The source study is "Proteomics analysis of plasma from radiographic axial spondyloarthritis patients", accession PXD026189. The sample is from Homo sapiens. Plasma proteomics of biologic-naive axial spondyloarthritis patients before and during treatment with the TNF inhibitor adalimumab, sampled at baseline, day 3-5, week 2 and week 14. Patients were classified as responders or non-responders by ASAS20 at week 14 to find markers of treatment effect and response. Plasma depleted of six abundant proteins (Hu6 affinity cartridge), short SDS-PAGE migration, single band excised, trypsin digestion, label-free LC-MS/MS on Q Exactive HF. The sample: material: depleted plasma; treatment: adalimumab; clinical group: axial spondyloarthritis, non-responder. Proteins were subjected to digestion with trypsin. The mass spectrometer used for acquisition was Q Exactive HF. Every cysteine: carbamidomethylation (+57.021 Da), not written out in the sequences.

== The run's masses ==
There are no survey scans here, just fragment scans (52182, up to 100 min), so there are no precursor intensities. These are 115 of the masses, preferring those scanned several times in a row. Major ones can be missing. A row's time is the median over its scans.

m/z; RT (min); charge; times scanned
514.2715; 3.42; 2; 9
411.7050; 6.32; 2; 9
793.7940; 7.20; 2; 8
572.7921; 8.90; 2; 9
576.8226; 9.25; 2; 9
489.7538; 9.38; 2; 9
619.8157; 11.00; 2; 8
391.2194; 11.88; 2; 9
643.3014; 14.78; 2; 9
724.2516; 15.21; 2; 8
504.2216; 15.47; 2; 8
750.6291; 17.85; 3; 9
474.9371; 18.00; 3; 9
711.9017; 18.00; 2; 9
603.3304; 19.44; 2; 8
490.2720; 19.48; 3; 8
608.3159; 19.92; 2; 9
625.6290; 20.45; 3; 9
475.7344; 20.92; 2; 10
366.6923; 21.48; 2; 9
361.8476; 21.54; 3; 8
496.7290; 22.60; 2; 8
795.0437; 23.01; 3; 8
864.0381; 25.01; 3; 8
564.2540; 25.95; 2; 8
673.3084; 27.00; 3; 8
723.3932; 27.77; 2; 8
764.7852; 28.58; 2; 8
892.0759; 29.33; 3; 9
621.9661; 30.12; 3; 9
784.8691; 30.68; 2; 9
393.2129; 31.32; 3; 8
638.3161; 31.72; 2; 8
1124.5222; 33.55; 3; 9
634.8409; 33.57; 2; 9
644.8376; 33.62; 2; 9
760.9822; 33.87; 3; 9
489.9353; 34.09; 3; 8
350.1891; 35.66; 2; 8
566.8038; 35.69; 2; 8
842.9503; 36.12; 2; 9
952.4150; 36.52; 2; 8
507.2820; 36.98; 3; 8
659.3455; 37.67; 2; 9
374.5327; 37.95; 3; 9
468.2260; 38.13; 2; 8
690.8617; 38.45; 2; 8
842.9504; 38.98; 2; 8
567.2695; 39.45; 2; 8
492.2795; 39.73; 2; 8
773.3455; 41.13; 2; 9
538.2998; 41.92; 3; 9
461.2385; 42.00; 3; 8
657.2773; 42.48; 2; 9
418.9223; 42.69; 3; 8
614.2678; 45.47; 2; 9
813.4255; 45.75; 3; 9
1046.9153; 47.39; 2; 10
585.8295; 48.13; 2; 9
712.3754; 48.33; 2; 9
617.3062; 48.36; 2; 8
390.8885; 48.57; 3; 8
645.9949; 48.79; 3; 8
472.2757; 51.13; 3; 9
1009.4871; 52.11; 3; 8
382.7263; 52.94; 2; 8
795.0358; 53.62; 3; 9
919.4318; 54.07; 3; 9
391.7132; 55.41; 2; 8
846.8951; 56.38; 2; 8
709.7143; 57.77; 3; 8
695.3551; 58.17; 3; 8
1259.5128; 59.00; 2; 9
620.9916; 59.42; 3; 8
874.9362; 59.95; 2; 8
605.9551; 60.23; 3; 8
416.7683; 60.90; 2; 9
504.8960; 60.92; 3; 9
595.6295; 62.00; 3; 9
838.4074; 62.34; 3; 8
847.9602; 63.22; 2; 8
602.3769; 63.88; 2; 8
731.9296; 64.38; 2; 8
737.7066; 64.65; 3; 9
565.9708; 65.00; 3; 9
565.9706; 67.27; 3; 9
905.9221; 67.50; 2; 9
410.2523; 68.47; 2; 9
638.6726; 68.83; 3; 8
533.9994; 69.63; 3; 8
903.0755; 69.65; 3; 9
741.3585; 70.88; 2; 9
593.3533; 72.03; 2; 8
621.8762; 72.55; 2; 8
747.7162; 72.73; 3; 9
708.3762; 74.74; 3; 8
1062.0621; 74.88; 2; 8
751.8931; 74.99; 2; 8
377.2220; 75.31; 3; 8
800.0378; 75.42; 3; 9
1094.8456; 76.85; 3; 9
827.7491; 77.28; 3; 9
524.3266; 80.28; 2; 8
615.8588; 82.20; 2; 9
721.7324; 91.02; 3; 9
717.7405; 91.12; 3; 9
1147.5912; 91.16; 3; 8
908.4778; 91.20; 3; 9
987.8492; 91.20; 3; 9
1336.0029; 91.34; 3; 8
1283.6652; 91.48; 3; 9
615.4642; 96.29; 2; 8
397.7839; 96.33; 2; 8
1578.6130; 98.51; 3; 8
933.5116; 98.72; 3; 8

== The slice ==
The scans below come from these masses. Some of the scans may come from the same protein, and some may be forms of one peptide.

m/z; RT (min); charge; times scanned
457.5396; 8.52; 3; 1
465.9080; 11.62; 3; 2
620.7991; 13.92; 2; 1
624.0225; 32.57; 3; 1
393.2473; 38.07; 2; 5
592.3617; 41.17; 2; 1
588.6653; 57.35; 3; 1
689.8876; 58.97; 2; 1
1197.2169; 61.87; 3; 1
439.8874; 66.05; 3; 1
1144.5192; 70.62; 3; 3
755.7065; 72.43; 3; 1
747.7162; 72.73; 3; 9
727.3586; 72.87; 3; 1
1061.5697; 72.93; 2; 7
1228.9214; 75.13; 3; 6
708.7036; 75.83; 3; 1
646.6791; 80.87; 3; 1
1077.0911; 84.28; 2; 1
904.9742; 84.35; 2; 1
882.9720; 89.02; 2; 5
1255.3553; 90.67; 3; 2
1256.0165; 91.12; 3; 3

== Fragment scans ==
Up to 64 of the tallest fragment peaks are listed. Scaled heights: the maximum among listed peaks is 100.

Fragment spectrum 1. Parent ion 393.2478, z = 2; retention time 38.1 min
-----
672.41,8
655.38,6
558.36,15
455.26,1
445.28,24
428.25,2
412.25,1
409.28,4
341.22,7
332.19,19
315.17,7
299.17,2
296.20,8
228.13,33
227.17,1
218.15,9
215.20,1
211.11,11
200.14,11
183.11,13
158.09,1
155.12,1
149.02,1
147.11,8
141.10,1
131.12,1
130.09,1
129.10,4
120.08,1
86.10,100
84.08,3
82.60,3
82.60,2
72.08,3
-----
Peaks accounted for:
84.08  imm K-NH3
86.10  imm L/I
129.10  y1-H2O
130.09  y1-NH3
147.11  y1
200.14  a2
211.11  b2-NH3
218.15  y2
227.17  int(IL)
228.13  b2
299.17  int(LNA)
315.17  y3-NH3
332.19  y3
341.22  b3
428.25  y4-NH3
445.28  y4
455.26  int(NILN)
558.36  y5
655.38  y6-NH3
672.41  y6
Ranking:
1. LNILNAK, probability 0.99
From: Heparin cofactor 2 (SERPIND1, P05546)

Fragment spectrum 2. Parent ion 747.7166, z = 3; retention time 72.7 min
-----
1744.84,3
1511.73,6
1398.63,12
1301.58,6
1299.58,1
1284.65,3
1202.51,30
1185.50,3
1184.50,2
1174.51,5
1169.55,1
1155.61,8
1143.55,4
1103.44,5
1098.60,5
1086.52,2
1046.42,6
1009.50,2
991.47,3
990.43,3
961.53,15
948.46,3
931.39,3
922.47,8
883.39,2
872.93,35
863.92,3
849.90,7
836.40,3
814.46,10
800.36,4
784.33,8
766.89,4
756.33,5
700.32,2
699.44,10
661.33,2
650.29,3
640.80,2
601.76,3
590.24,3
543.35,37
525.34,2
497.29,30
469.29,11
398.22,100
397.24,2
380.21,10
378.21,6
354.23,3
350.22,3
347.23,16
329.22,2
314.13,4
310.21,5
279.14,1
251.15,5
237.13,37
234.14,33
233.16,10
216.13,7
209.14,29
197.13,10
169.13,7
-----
Peaks accounted for:
169.13  int(VP-CO)
197.13  int(VP)
209.14  int(HV-CO)
216.13  y2-H2O
233.16  a2
234.14  y2
237.13  int(HV)
251.15  int(LH)
310.21  int(PVI)
314.13  int(PDT)
329.22  y3-H2O
347.23  y3
350.22  int(LHV)
380.21  b3-H2O
397.24  int(PVIS)
398.22  b3
469.29  a4
497.29  b4
525.34  y5-H2O
543.35  y5
590.24  int(PDTFE)
640.80  b11^2
699.44  y7
766.89  y14^2
800.36  b14^2
814.46  y8
849.90  b15^2
863.92  y16-H2O^2
872.93  y16^2
922.47  y17^2
961.53  y9
1086.52  b9
1098.60  y10
1143.55  b10
1155.61  y11
1284.65  y12
1744.84  y16
Ranking:
1. FLHVPDTFEGHFDGVPVISK, probability 0.99
From: Inter-alpha-trypsin inhibitor heavy chain H2 (ITIH2, P19823)

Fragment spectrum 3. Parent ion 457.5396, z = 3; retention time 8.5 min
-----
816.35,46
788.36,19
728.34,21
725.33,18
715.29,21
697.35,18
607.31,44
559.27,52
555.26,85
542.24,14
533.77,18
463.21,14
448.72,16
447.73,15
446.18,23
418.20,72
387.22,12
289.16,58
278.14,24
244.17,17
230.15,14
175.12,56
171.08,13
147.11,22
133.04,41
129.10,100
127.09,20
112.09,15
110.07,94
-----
Peaks accounted for:
110.07  imm H
112.09  imm R-NH3
133.04  a1
175.12  y1
278.14  y4^2
289.16  y2
418.20  y3
446.18  b3
542.24  b4-NH3
555.26  y4
559.27  b4
715.29  y5
816.35  b6
Ranking:
1. CERLPCHENR, probability 0.99
From: Isoform C of Fibulin-1 (FBLN1, P23142-4)

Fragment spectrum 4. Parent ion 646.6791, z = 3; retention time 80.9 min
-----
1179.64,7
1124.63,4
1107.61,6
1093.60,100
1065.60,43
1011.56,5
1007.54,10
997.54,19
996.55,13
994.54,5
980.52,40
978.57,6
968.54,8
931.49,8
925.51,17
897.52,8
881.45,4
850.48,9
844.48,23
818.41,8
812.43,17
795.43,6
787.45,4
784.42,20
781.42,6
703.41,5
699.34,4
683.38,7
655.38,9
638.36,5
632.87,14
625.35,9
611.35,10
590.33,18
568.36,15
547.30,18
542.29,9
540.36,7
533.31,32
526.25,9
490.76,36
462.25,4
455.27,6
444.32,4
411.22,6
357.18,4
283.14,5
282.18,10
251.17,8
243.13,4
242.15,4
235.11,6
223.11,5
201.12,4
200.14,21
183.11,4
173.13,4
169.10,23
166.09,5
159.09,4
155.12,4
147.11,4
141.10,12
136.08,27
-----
Peaks accounted for:
136.08  imm Y
147.11  y1
444.32  y4
542.29  b5
655.38  b6
784.42  b7
787.45  y7
844.48  y8
931.49  b8
1007.54  y9
Ranking:
1. KN[Deamidated]QGILEFYGDDIALLK, probability 0.50
2. KNQ[Deamidated]GILEFYGDDIALLK, probability 0.40
From: Complement C2 (C2, P06681)

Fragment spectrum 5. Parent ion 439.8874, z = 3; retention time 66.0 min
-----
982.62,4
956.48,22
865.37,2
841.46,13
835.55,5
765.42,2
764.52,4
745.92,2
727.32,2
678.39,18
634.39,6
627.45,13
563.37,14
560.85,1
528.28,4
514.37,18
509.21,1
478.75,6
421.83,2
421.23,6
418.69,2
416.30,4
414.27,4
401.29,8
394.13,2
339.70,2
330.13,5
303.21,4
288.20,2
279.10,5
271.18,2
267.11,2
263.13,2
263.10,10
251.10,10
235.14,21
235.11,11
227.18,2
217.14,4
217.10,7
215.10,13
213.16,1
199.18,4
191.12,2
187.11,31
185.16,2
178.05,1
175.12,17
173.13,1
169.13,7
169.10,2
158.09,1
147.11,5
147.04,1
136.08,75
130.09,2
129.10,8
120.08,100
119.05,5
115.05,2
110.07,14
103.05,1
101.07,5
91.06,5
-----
Peaks accounted for:
120.08  imm F
136.08  imm Y
158.09  y1-NH3
175.12  y1
187.11  int(DV-CO)
215.10  int(DV)
235.11  a2
251.10  int(DY-CO)
263.10  b2
279.10  int(DY)
303.21  y2
330.13  int(DVD)
339.70  y5^2
394.13  int(DYD)
416.30  y3
421.23  y6^2
478.75  y7^2
528.28  y8^2
563.37  y4
678.39  y5
841.46  y6
956.48  y7
Ranking:
1. FDVDYDFLKR, probability 0.99
From: Inter-alpha-trypsin inhibitor heavy chain H2 (ITIH2, P19823)

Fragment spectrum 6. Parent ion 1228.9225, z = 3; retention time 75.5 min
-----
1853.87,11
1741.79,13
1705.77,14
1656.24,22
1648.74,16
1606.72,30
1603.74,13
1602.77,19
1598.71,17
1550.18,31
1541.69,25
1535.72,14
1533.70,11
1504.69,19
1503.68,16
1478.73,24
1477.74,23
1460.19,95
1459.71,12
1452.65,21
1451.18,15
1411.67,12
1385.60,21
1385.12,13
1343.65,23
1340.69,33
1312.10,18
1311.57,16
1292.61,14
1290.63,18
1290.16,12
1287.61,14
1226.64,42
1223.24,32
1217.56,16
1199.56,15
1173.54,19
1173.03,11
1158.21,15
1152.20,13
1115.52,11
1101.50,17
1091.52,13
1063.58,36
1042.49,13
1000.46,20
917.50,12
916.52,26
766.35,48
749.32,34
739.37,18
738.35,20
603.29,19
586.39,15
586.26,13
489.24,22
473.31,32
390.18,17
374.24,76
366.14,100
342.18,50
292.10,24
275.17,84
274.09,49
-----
Peaks accounted for:
275.17  y3
342.18  b3
374.24  y4
390.18  int(QFN)
473.31  y5
489.24  b4
586.26  b5-NH3
586.39  y6
603.29  b5
738.35  a6
739.37  y14^2
749.32  b6-NH3
766.35  b6
916.52  y10
1000.46  b8
1063.58  y11
1091.52  y20^2
1101.50  b9
1173.03  b20^2
1173.54  b20^2+i
1199.56  y22^2
1223.24  parent-NH3^3
1226.64  y12
1287.61  b11
1292.61  y24^2
1311.57  b22^2
1340.69  y13
1385.12  b23^2
1411.67  y26^2
1451.18  y27-H2O^2
1459.71  y14-H2O
1460.19  y27^2
1477.74  y14
1503.68  b13
1504.69  b13+i
1550.18  b27^2
1602.77  b14
1606.72  b28^2
1656.24  b29^2
1705.77  b30^2
1853.87  y17
Ranking:
1. NVQFNYPHTSVTDVTQN[Deamidated]NFHNYFGGSEIVVAGK, probability 0.45
2. NVQFNYPHTSVTDVTQNN[Deamidated]FHNYFGGSEIVVAGK, probability 0.45
3. NVQFNYPHTSVTDVTQ[Deamidated]NNFHNYFGGSEIVVAGK, probability 0.05
From: Inter-alpha-trypsin inhibitor heavy chain H2 (ITIH2, P19823)

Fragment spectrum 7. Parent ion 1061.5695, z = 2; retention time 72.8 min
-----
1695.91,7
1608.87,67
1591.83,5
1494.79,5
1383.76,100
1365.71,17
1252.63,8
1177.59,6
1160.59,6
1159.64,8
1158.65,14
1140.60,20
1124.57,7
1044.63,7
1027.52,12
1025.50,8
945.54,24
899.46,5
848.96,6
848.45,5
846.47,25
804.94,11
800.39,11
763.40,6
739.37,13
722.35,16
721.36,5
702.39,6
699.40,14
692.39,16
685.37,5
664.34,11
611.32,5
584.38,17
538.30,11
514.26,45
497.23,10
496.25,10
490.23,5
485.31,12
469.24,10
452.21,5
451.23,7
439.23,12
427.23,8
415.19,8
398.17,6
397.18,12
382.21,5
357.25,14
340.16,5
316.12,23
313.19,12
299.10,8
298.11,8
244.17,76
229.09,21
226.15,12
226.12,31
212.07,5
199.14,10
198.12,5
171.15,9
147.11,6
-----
Peaks accounted for:
147.11  y1
171.15  a2
198.12  int(PQ-CO)
199.14  b2
226.12  int(PQ)
226.15  y2-H2O
229.09  int(NN)
244.17  y2
298.11  int(NNS-H2O)
313.19  b3
316.12  int(NNS)
340.16  int(PQN)
357.25  y3
415.19  int(VNNS)
427.23  b4
439.23  int(PQNV)
451.23  int(PQPQ)
485.31  y4
490.23  int(FDVQ)
496.25  b5-H2O
497.23  b5-NH3
514.26  b5
538.30  int(PQNVV)
584.38  y5
611.32  b6
664.34  int(PQPQNV)
685.37  int(PQNVVF)
692.39  y12^2
699.40  y6
721.36  b7-H2O
722.35  b7-NH3
739.37  b7
804.94  y14^2
846.47  y7
848.45  y15^2
848.96  y15^2+i
945.54  y8
1158.65  y10
1177.59  b11
1383.76  y12
1494.79  y13-NH3
1608.87  y14
1695.91  y15
Ranking:
1. VVNNSPQPQNVVFDVQIPK, probability 0.99
From: Inter-alpha-trypsin inhibitor heavy chain H2 (ITIH2, P19823)

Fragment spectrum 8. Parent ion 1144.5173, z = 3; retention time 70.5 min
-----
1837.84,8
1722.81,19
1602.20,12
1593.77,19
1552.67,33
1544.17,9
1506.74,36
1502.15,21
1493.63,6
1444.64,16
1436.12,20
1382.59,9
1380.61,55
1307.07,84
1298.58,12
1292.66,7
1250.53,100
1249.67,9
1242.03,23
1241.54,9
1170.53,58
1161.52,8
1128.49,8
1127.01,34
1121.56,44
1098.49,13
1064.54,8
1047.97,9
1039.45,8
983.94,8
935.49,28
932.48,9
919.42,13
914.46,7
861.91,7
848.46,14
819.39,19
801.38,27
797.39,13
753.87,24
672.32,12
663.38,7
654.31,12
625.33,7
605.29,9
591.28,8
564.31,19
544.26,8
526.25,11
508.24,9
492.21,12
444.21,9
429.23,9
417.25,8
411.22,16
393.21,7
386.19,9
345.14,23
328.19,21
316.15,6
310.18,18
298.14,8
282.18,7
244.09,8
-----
Peaks accounted for:
244.09  int(DQ)
298.14  int(VTD-H2O)
310.18  b3-H2O
316.15  int(VTD)
328.19  b3
345.14  int(TDQ)
386.19  int(PCK)
411.22  b4-H2O
417.25  y3
429.23  b4
444.21  int(VTDQ)
492.21  int(TDQF)
526.25  b5-H2O
544.26  b5
564.31  y4
625.33  y12^2
654.31  b6-H2O
663.38  y5
672.32  b6
753.87  y14^2
797.39  y15^2
801.38  b7-H2O
819.39  b7
848.46  y8
861.91  y16^2
914.46  b8-H2O
919.42  y17^2
932.48  b8
935.49  y9
983.94  y18^2
1039.45  y19-NH3^2
1047.97  y19^2
1064.54  y10
1098.49  y20^2
1121.56  y11
1127.01  y21^2
1161.52  b10-H2O
1170.53  y22^2
1241.54  y23-H2O^2
1242.03  y23-NH3^2
1250.53  y23^2
1298.58  y24-NH3^2
1307.07  y24^2
1380.61  y25^2
1436.12  y26-NH3^2
1444.64  y26^2
1493.63  y27-NH3^2
1502.15  y27^2
1506.74  y14
1544.17  y28-NH3^2
1552.67  y28^2
1593.77  y15
1602.20  y29^2
1722.81  y16
1837.84  y17
Ranking:
1. EVVTDQFLCSGTQEDESPCKGESGGAVFLER, probability 0.99
From: Complement C2 (C2, P06681)

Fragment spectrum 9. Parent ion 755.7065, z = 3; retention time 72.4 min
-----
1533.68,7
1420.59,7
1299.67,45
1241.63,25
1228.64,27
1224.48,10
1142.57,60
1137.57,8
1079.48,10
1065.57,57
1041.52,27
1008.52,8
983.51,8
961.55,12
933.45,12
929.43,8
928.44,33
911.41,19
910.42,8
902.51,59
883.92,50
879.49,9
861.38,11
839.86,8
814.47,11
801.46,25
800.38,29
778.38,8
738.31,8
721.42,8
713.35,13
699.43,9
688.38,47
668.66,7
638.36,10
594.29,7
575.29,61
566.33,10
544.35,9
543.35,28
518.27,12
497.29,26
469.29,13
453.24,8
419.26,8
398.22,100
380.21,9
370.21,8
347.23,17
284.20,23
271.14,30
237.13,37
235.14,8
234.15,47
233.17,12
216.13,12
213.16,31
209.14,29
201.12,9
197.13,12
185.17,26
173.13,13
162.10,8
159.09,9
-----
Peaks accounted for:
216.13  y2-H2O
233.17  a2
234.15  y2
347.23  y3
380.21  b3-H2O
398.22  b3
469.29  a4
497.29  b4
543.35  y5
699.43  y7
814.47  y8
961.55  y9
Ranking:
1. FLHVPDTFEGHFDGVPVISK, carrying an aluminium ion in place of three protons (+23.958 Da) at an undetermined site, probability 0.40
2. something unlisted, probability 0.60
From: Inter-alpha-trypsin inhibitor heavy chain H2 (ITIH2, P19823), if the peptide is right

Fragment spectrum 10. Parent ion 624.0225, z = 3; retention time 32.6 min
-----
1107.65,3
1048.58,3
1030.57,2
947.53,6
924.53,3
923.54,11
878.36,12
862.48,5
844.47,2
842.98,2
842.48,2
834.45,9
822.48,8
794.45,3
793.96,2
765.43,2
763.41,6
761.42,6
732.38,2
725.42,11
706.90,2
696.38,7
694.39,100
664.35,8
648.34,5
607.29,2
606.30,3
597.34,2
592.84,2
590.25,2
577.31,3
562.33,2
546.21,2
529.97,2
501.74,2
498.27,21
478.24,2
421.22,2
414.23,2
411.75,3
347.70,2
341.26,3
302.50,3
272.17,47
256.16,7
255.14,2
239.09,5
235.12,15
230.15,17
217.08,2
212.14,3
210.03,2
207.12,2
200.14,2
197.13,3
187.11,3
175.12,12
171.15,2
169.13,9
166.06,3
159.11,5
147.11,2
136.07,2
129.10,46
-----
Peaks accounted for:
159.11  a2
169.13  int(PV-CO)
175.12  y1
187.11  b2
197.13  int(PV)
207.12  int(PH-CO)
212.14  int(TK-H2O)
230.15  int(TK)
235.12  int(PH)
255.14  y2-NH3
256.16  a3
272.17  y2
347.70  y6^2
411.75  y7^2
421.22  b4
478.24  int(PHSGV)
498.27  y4
577.31  int(PHSGVV)
597.34  y5
664.35  b7
694.39  y6
725.42  y14^2
763.41  b8
793.96  y15^2
822.48  y7
834.45  b9
842.48  y16^2
842.98  y16^2+i
923.54  y8
947.53  b10
1030.57  b11-H2O
1048.58  b11
1107.65  y10
Ranking:
1. VSPHSGVVALTKPVPEPR, probability 0.99
From: Isoform C of Fibulin-1 (FBLN1, P23142-4)

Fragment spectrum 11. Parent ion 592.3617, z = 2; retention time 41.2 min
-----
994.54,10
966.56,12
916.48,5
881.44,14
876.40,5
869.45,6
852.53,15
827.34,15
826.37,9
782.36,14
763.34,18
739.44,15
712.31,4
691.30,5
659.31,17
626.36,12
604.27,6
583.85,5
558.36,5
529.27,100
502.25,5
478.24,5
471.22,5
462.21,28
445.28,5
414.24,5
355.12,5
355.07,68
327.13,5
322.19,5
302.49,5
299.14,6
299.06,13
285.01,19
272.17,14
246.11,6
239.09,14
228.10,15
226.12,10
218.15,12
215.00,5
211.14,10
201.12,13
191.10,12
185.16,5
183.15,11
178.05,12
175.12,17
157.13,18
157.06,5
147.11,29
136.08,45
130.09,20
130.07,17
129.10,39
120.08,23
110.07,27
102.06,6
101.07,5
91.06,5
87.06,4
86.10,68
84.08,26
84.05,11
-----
Against scan 1, this peptide measures about 398.23 Da heavier. Shared peaks include scan 1's y1, y2, y4 and y5. Shifted by that mass: that scan's b2 to 626.36 (b5 here), b3 to 739.44 (b6 here).
Peaks accounted for:
84.08  imm K-NH3
86.10  imm L/I
87.06  imm N
129.10  y1-H2O
130.09  y1-NH3
147.11  y1
201.12  y2-NH3
218.15  y2
445.28  y4
558.36  y5
583.85  parent-NH3^2
626.36  b5
739.44  b6
852.53  b7
966.56  b8
Ranking:
1. IQ[Deamidated]RLNILNAK, probability 0.60
2. IQRLN[Deamidated]ILNAK, probability 0.35
From: Heparin cofactor 2 (SERPIND1, P05546)

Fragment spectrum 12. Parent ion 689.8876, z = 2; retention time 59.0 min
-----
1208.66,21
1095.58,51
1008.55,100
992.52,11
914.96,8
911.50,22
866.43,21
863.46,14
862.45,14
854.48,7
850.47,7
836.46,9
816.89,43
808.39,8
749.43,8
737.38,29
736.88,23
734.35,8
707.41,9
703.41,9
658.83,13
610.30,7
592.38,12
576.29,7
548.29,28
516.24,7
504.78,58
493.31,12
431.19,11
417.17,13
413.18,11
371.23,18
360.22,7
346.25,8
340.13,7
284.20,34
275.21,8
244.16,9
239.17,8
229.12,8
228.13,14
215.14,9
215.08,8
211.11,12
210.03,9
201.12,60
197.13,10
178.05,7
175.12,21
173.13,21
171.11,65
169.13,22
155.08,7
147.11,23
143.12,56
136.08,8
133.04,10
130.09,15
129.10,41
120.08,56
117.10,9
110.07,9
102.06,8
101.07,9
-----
Peaks accounted for:
120.08  imm F
129.10  y1-H2O
130.09  y1-NH3
143.12  a2
147.11  y1
155.08  int(PG)
171.11  b2
173.13  int(IS-CO)
201.12  int(IS)
275.21  y2
284.20  b3
346.25  y3
371.23  b4
417.17  int(PGFD)
493.31  y4
504.78  y9^2
516.24  int(PGFDV)
548.29  y10^2
592.38  y5
707.41  y6
854.48  y7
911.50  y8
1008.55  y9
1095.58  y10
1208.66  y11
Ranking:
1. AVISPGFDVFAKK, probability 0.99
From: Complement C2 (C2, P06681)

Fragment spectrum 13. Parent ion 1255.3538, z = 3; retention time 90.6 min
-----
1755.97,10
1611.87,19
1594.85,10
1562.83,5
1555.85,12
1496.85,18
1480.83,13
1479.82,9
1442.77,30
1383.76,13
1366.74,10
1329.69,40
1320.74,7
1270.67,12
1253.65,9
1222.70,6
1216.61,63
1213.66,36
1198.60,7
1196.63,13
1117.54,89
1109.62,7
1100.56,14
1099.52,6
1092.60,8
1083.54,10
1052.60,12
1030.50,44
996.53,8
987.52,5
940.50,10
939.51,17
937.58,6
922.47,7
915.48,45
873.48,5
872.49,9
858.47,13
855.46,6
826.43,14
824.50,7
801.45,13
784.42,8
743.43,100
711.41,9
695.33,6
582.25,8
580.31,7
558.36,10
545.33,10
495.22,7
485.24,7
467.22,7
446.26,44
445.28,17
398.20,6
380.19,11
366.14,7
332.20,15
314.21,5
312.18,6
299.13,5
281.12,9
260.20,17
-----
Peaks accounted for:
260.20  y2
281.12  int(PNS-H2O)
299.13  int(PNS)
314.21  int(SLI)
332.20  b3
398.20  int(PNSV)
445.28  b4
446.26  y4
485.24  int(PNSVS)
545.33  y5
558.36  b5
743.43  y7
784.42  b7-NH3
801.45  b7
855.46  b8-NH3
872.49  b8
915.48  y9
1030.50  y10
1083.54  b10-NH3
1099.52  y11-H2O
1100.56  b10
1117.54  y11
1196.63  b11-NH3
1198.60  y12-H2O
1213.66  b11
1216.61  y12
1253.65  b12-NH3
1270.67  b12
1329.69  y13
1366.74  b13-NH3
1383.76  b13
1442.77  y14
1479.82  b14-NH3
1480.83  b14-NH3+i
1496.85  b14
1555.85  y15
1594.85  b15-NH3
1611.87  b15
1755.97  y17
Ranking:
1. AIFILNEANNLGLLDPNSVSLIILVSDGDPTVGELK, probability 0.99
From: Inter-alpha-trypsin inhibitor heavy chain H2 (ITIH2, P19823)

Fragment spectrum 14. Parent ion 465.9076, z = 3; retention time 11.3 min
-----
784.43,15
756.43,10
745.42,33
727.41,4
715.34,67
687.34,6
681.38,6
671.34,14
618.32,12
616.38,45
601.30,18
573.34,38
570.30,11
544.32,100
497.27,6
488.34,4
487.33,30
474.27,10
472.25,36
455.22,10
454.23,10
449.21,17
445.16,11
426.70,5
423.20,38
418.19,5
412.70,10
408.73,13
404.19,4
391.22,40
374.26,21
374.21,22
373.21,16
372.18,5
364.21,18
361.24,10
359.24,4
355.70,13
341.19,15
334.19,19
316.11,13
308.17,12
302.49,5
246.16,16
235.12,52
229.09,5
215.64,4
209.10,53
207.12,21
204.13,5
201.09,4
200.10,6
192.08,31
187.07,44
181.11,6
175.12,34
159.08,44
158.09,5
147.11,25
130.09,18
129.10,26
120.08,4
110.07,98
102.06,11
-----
Peaks accounted for:
102.06  imm E
110.07  imm H
158.09  y1-NH3
175.12  y1
308.17  int(HGI)
341.19  y6^2
374.21  y3
418.19  b7-NH3^2
426.70  b7^2
455.22  b8^2
472.25  b4
544.32  y5
601.30  b5
681.38  y6
715.34  b6
Ranking:
1. RLSN[Deamidated]ENHGIAQR, probability 0.90
From: Inter-alpha-trypsin inhibitor heavy chain H2 (ITIH2, P19823)

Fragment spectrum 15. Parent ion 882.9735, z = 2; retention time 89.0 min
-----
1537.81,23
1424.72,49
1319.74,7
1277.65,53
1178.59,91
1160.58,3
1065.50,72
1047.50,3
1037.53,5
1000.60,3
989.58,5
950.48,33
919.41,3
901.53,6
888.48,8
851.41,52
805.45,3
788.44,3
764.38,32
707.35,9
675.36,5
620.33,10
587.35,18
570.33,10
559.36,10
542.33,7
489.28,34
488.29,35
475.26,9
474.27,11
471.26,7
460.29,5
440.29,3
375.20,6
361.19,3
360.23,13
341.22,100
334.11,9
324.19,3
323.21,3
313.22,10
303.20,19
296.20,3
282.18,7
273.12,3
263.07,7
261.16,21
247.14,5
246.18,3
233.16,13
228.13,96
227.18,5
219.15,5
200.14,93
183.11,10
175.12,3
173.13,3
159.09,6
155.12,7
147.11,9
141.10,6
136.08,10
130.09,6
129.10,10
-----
Peaks accounted for:
129.10  y1-H2O
130.09  y1-NH3
147.11  y1
159.09  imm W
200.14  a2
219.15  int(FV-CO)
227.18  int(IL)
228.13  b2
233.16  int(LF-CO)
246.18  y2
247.14  int(FV)
261.16  int(LF)
303.20  y3
313.22  a3
323.21  b3-H2O
324.19  b3-NH3
341.22  b3
360.23  int(LFV)
460.29  a4
471.26  b4-NH3
475.26  int(FVID)
488.29  b4
489.28  y4
559.36  a5
570.33  b5-NH3
587.35  b5
620.33  y5
707.35  y6
764.38  y7
851.41  y8
950.48  y9
1047.50  y10-H2O
1065.50  y10
1160.58  y11-H2O
1178.59  y11
1277.65  y12
1424.72  y13
1537.81  y14
Ranking:
1. NILFVIDVSGSMWGVK, probability 0.99
From: Inter-alpha-trypsin inhibitor heavy chain H2 (ITIH2, P19823)

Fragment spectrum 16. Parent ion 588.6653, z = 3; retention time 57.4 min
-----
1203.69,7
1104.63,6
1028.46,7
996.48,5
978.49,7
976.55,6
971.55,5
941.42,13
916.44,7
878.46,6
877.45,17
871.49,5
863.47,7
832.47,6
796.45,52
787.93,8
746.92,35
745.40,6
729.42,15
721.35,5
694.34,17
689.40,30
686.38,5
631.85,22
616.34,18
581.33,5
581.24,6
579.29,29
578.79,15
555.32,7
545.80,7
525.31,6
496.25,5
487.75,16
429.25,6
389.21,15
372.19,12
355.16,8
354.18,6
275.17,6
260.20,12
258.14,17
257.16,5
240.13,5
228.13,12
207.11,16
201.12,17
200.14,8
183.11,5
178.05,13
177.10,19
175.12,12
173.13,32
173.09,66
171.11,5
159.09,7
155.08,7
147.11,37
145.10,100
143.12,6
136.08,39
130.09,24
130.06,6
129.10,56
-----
Peaks accounted for:
129.10  y1-H2O
130.09  y1-NH3
143.12  int(AV-CO)
145.10  a2
147.11  y1
155.08  b2-H2O
171.11  int(AV)
173.09  b2
200.14  int(LN-CO)
228.13  int(LN)
257.16  y2-H2O
258.14  y2-NH3
275.17  y2
372.19  y3-NH3
389.21  y3
555.32  y9-H2O^2
616.34  y5
631.85  b11^2
689.40  y11^2
729.42  y6
745.40  b13^2
746.92  y12^2
787.93  y13-NH3^2
796.45  y13^2
971.55  y8
Ranking:
1. TAVDHIREILNINQK, probability 0.99
From: Complement C2 (C2, P06681)

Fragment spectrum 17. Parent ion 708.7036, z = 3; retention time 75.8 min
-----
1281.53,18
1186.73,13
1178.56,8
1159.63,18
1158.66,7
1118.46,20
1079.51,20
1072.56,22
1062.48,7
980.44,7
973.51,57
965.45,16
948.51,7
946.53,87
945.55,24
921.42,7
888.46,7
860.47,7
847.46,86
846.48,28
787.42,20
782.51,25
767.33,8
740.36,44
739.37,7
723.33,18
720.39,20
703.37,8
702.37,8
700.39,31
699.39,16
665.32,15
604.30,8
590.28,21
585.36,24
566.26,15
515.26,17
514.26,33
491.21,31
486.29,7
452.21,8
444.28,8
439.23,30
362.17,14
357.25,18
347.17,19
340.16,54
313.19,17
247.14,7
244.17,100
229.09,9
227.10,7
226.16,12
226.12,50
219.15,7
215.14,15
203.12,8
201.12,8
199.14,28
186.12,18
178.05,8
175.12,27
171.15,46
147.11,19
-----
Compared with scan 7, the neutral mass is about 1.96 Da heavier. Recurring here: scan 7's b2, b3, b5, y1, y2 and y3.
Peaks accounted for:
147.11  y1
171.15  a2
199.14  b2
226.12  int(PQ)
226.16  y2-H2O
227.10  int(PQ[Deamidated])
229.09  int(NN)
244.17  y2
313.19  b3
340.16  int(PQN)
357.25  y3
362.17  int(VFD)
439.23  int(PQNV)
452.21  int(PQ[Deamidated]PQ)
486.29  y4
491.21  int(FDVQ[Deamidated])
514.26  b5
566.26  int(PQ[Deamidated]PQN)
585.36  y5
665.32  int(PQ[Deamidated]PQNV)
700.39  y6
723.33  b7-NH3
740.36  b7
847.46  y7
946.53  y8
965.45  b9
1062.48  b10-NH3
1079.51  b10
1159.63  y10
1178.56  b11
Ranking:
1. VVNNSPQ[Deamidated]PQNVVFDVQ[Deamidated]IPK, probability 0.65
2. VVNNSPQPQ[Deamidated]NVVFDVQ[Deamidated]IPK, probability 0.25
From: Inter-alpha-trypsin inhibitor heavy chain H2 (ITIH2, P19823)

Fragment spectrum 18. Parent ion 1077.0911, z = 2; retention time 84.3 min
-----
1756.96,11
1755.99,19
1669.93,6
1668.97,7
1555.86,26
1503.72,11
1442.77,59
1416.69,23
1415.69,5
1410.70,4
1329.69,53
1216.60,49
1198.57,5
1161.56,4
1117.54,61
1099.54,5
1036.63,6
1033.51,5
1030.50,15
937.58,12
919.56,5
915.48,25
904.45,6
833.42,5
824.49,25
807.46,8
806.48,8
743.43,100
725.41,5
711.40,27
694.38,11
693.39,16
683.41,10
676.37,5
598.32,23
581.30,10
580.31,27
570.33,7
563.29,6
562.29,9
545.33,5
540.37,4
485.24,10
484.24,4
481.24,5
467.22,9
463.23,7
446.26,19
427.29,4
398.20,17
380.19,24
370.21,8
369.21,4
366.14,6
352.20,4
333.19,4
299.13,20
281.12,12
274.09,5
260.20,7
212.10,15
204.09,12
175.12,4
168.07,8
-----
Against scan 13, this peptide measures about 1610.87 Da lighter. The peaks in common include that scan's y9, y10, y11, y12, y13, y14, y15 and y17.
Peaks accounted for:
212.10  b2
260.20  y2
281.12  b3-H2O
299.13  b3
370.21  a4
380.19  b4-H2O
398.20  b4
427.29  int(SLII)
446.26  y4
467.22  b5-H2O
484.24  int(PTVGE)
485.24  b5
545.33  y5
570.33  a6
580.31  b6-H2O
581.30  b6-NH3
598.32  b6
683.41  a7
693.39  b7-H2O
694.38  b7-NH3
711.40  b7
725.41  y7-H2O
743.43  y7
806.48  b8-H2O
807.46  b8-NH3
824.49  b8
915.48  y9
919.56  b9-H2O
937.58  b9
1030.50  y10
1117.54  y11
1216.60  y12
1329.69  y13
1442.77  y14
1555.86  y15
1755.99  y17
Ranking:
1. PNSVSLIILVSDGDPTVGELK, probability 0.99
From: Inter-alpha-trypsin inhibitor heavy chain H2 (ITIH2, P19823)

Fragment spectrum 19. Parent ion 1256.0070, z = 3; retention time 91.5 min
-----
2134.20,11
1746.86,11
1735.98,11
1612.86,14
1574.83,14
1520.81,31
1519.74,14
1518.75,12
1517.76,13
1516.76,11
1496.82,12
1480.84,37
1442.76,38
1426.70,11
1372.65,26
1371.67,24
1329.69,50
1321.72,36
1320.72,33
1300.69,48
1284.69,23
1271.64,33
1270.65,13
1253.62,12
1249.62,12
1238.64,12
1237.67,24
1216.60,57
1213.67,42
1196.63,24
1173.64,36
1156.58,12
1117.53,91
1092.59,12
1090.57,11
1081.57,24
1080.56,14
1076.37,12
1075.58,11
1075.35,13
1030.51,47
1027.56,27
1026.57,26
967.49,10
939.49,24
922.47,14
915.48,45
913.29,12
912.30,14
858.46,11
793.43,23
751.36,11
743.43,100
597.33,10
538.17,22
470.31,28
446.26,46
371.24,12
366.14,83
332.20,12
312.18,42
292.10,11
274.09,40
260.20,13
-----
Peaks accounted for:
260.20  y2
332.20  b3
446.26  y4
597.33  int(PTVGEL)
743.43  y7
858.46  y8
915.48  y9
1030.51  y10
1117.53  y11
1196.63  b11-H2O
1216.60  y12
1271.64  b12
1329.69  y13
1442.76  y14
1612.86  b15
Ranking:
1. AIFILNEANN[Deamidated]LGLLDPN[Deamidated]SVSLIILVSDGDPTVGELK, probability 0.25
2. AIFILNEAN[Deamidated]NLGLLDPN[Deamidated]SVSLIILVSDGDPTVGELK, probability 0.20
3. AIFILN[Deamidated]EANNLGLLDPN[Deamidated]SVSLIILVSDGDPTVGELK, probability 0.20
4. AIFILNEAN[Deamidated]NLGLLDPNSVSLIILVSDGDPTVGELK isolated at M+1, probability 0.10
5. something unlisted, probability 0.25
From: Inter-alpha-trypsin inhibitor heavy chain H2 (ITIH2, P19823), if the peptide is right

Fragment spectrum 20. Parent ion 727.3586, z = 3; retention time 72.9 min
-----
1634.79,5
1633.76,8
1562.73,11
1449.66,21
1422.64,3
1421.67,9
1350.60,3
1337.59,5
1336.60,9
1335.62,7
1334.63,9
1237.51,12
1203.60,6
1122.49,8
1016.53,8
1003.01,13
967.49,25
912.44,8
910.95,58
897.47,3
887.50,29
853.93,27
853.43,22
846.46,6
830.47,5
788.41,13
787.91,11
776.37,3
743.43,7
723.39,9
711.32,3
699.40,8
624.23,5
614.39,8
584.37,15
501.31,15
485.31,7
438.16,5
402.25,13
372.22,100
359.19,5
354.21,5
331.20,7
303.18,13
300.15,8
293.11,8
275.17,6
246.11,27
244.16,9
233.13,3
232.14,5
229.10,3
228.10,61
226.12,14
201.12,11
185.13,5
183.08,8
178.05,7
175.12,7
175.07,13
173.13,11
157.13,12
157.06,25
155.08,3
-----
Peaks accounted for:
155.08  int(PG)
157.06  b2-H2O
157.13  int(AL-CO)
175.07  b2
185.13  int(AL)
201.12  y2-NH3
226.12  int(PGA)
228.10  b3-H2O
246.11  b3
275.17  y3
300.15  int(ALD)
331.20  a4
354.21  y4-H2O
359.19  b4
372.22  y4
485.31  y5
584.37  y6
699.40  y7
723.39  y13^2
787.91  y14^2
788.41  y14^2+i
853.43  y15^2
853.93  y15^2+i
910.95  y16^2
967.49  y17^2
1003.01  y18^2
Ranking:
1. SSALDMENFRTEVN[Deamidated]VLPGAK isolated at M+1, probability 0.90
From: Inter-alpha-trypsin inhibitor heavy chain H2 (ITIH2, P19823)

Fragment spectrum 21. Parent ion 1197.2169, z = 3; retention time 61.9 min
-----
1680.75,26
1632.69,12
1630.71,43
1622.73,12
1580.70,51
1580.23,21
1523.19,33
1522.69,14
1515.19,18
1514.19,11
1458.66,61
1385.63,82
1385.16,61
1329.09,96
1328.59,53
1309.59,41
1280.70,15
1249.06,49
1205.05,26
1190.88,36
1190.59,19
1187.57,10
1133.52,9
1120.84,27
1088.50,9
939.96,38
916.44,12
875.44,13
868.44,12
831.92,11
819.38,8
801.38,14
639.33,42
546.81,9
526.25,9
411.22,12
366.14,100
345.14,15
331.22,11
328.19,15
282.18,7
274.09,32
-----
Peaks accounted for:
328.19  b3
331.22  y2
345.14  int(TDQ)
411.22  b4-H2O
526.25  b5-H2O
639.33  y12^2
801.38  b7-H2O
819.38  b7
831.92  y15^2
875.44  y16^2
939.96  y17^2
1190.88  parent-NH3^3
1205.05  y22^2
1328.59  y24^2
1329.09  y24^2+i
1458.66  y26^2
1514.19  y27-NH3^2
1522.69  y27^2
1523.19  y27^2+i
1580.23  y28^2
1630.71  y29^2
Ranking:
1. EVVTDQFLCSGTQEDESPCKGESGGAVFLERR isolated at M+2, probability 0.80
2. EVVTDQFLCSGTQ[Deamidated]EDESPCKGESGGAVFLERR isolated at M+1, probability 0.10
From: Complement C2 (C2, P06681)

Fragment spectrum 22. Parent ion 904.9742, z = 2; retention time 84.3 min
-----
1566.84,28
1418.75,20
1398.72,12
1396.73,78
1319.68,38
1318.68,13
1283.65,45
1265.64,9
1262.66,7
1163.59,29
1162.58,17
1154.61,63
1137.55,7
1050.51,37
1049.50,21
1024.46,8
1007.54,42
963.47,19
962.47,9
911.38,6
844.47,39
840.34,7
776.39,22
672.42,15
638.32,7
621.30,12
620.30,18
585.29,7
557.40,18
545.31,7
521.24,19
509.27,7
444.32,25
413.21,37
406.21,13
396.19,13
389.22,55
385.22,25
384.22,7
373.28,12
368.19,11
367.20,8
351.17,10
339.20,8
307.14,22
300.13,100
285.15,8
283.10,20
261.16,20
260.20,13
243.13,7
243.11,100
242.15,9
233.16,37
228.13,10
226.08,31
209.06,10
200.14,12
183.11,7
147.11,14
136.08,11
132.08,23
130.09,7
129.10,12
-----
Peaks accounted for:
129.10  y1-H2O
130.09  y1-NH3
136.08  imm Y
147.11  y1
226.08  b2-NH3
243.11  b2
243.13  int(LE)
260.20  y2
283.10  b3-NH3
300.13  b3
373.28  y3
385.22  a4
396.19  b4-NH3
413.21  b4
444.32  y4
509.27  b5-NH3
557.40  y5
638.32  b6-NH3
672.42  y6
844.47  y8
1007.54  y9
1154.61  y10
1265.64  y11-H2O
1283.65  y11
1396.73  y12
1566.84  y14
Ranking:
1. NQGILEFYGDDIALLK, probability 0.99
From: Complement C2 (C2, P06681)
Likely co-fragmented peptide: FIQVGVISWGVVDVCK (2+, m/z 903.48): b2 261.16, y2 307.14, b3 389.22, y3 406.21, y4 521.24, b5 545.31, y5 620.30, y7 776.39, y8 962.47, y9 1049.50, y10 1162.58, y12 1318.68

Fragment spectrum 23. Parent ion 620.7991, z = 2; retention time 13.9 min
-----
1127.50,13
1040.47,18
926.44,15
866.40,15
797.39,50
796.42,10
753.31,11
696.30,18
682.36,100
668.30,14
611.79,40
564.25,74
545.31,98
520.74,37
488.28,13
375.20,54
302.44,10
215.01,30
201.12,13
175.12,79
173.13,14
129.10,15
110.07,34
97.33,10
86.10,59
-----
Peaks accounted for:
86.10  imm L/I
110.07  imm H
173.13  a2
175.12  y1
201.12  b2
375.20  y3
488.28  y4
520.74  y9^2
545.31  y5
564.25  y10^2
611.79  parent-H2O^2
668.30  a6
682.36  y6
696.30  b6
753.31  b7
797.39  y7
866.40  b8
926.44  y8
1040.47  y9
1127.50  y10
Ranking:
1. LSNEN[Deamidated]HGIAQ[Deamidated]R, probability 0.99
From: Inter-alpha-trypsin inhibitor heavy chain H2 (ITIH2, P19823)

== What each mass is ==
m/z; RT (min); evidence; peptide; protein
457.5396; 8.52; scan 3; CERLPCHENR; FBLN1
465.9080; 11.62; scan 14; RLSN[Deamidated]ENHGIAQR; ITIH2
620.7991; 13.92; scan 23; LSNEN[Deamidated]HGIAQ[Deamidated]R; ITIH2
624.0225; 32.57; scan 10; VSPHSGVVALTKPVPEPR; FBLN1
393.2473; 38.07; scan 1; LNILNAK; SERPIND1
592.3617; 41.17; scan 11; IQ[Deamidated]RLNILNAK (site uncertain); SERPIND1
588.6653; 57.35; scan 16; TAVDHIREILNINQK; C2
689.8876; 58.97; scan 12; AVISPGFDVFAKK; C2
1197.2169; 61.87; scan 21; EVVTDQFLCSGTQEDESPCKGESGGAVFLERR isolated at M+2 (uncertain); C2
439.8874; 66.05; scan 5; FDVDYDFLKR; ITIH2
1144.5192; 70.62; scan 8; EVVTDQFLCSGTQEDESPCKGESGGAVFLER; C2
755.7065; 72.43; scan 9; FLHVPDTFEGHFDGVPVISK, carrying an aluminium ion in place of three protons (+23.958 Da) at an undetermined site (only a guess); ITIH2, if the peptide is right
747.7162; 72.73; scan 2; FLHVPDTFEGHFDGVPVISK; ITIH2
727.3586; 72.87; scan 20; SSALDMENFRTEVN[Deamidated]VLPGAK isolated at M+1; ITIH2
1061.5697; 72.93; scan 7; VVNNSPQPQNVVFDVQIPK; ITIH2
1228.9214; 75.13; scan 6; NVQFNYPHTSVTDVTQN[Deamidated]NFHNYFGGSEIVVAGK (site uncertain); ITIH2
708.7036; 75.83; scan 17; VVNNSPQ[Deamidated]PQNVVFDVQ[Deamidated]IPK (site uncertain); ITIH2
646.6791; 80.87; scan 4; KN[Deamidated]QGILEFYGDDIALLK (site uncertain); C2
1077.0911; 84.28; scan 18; PNSVSLIILVSDGDPTVGELK; ITIH2
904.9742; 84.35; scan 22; NQGILEFYGDDIALLK; C2
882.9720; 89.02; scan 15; NILFVIDVSGSMWGVK; ITIH2
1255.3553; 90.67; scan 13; AIFILNEANNLGLLDPNSVSLIILVSDGDPTVGELK; ITIH2
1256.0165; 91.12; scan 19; AIFILNEANN[Deamidated]LGLLDPN[Deamidated]SVSLIILVSDGDPTVGELK (only a guess); ITIH2, if the peptide is right

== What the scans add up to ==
- Scans 1 and 11: 2 peptides of Heparin cofactor 2 (SERPIND1, P05546). These scans cover residues 123-132 of its 499 residues.
- Scans 2, 5, 6, 7, 13, 14, 15, 17, 18, 20 and 23: 10 peptides of Inter-alpha-trypsin inhibitor heavy chain H2 (ITIH2, P19823). These scans cover residues 94-112, 157-176, 223-242, 310-325, 395-430, 455-475 and 500-532 of its 946 residues. Scans 9 and 19 may belong here too.
- Scans 3 and 10: 2 peptides of Isoform C of Fibulin-1 (FBLN1, P23142-4). These scans cover residues 568-577 and 635-652 of its 683 residues.
- Scans 4, 8, 12, 16, 21 and 22: 6 peptides of Complement C2 (C2, P06681). These scans cover residues 387-401, 538-566 and 657-688 of its 752 residues.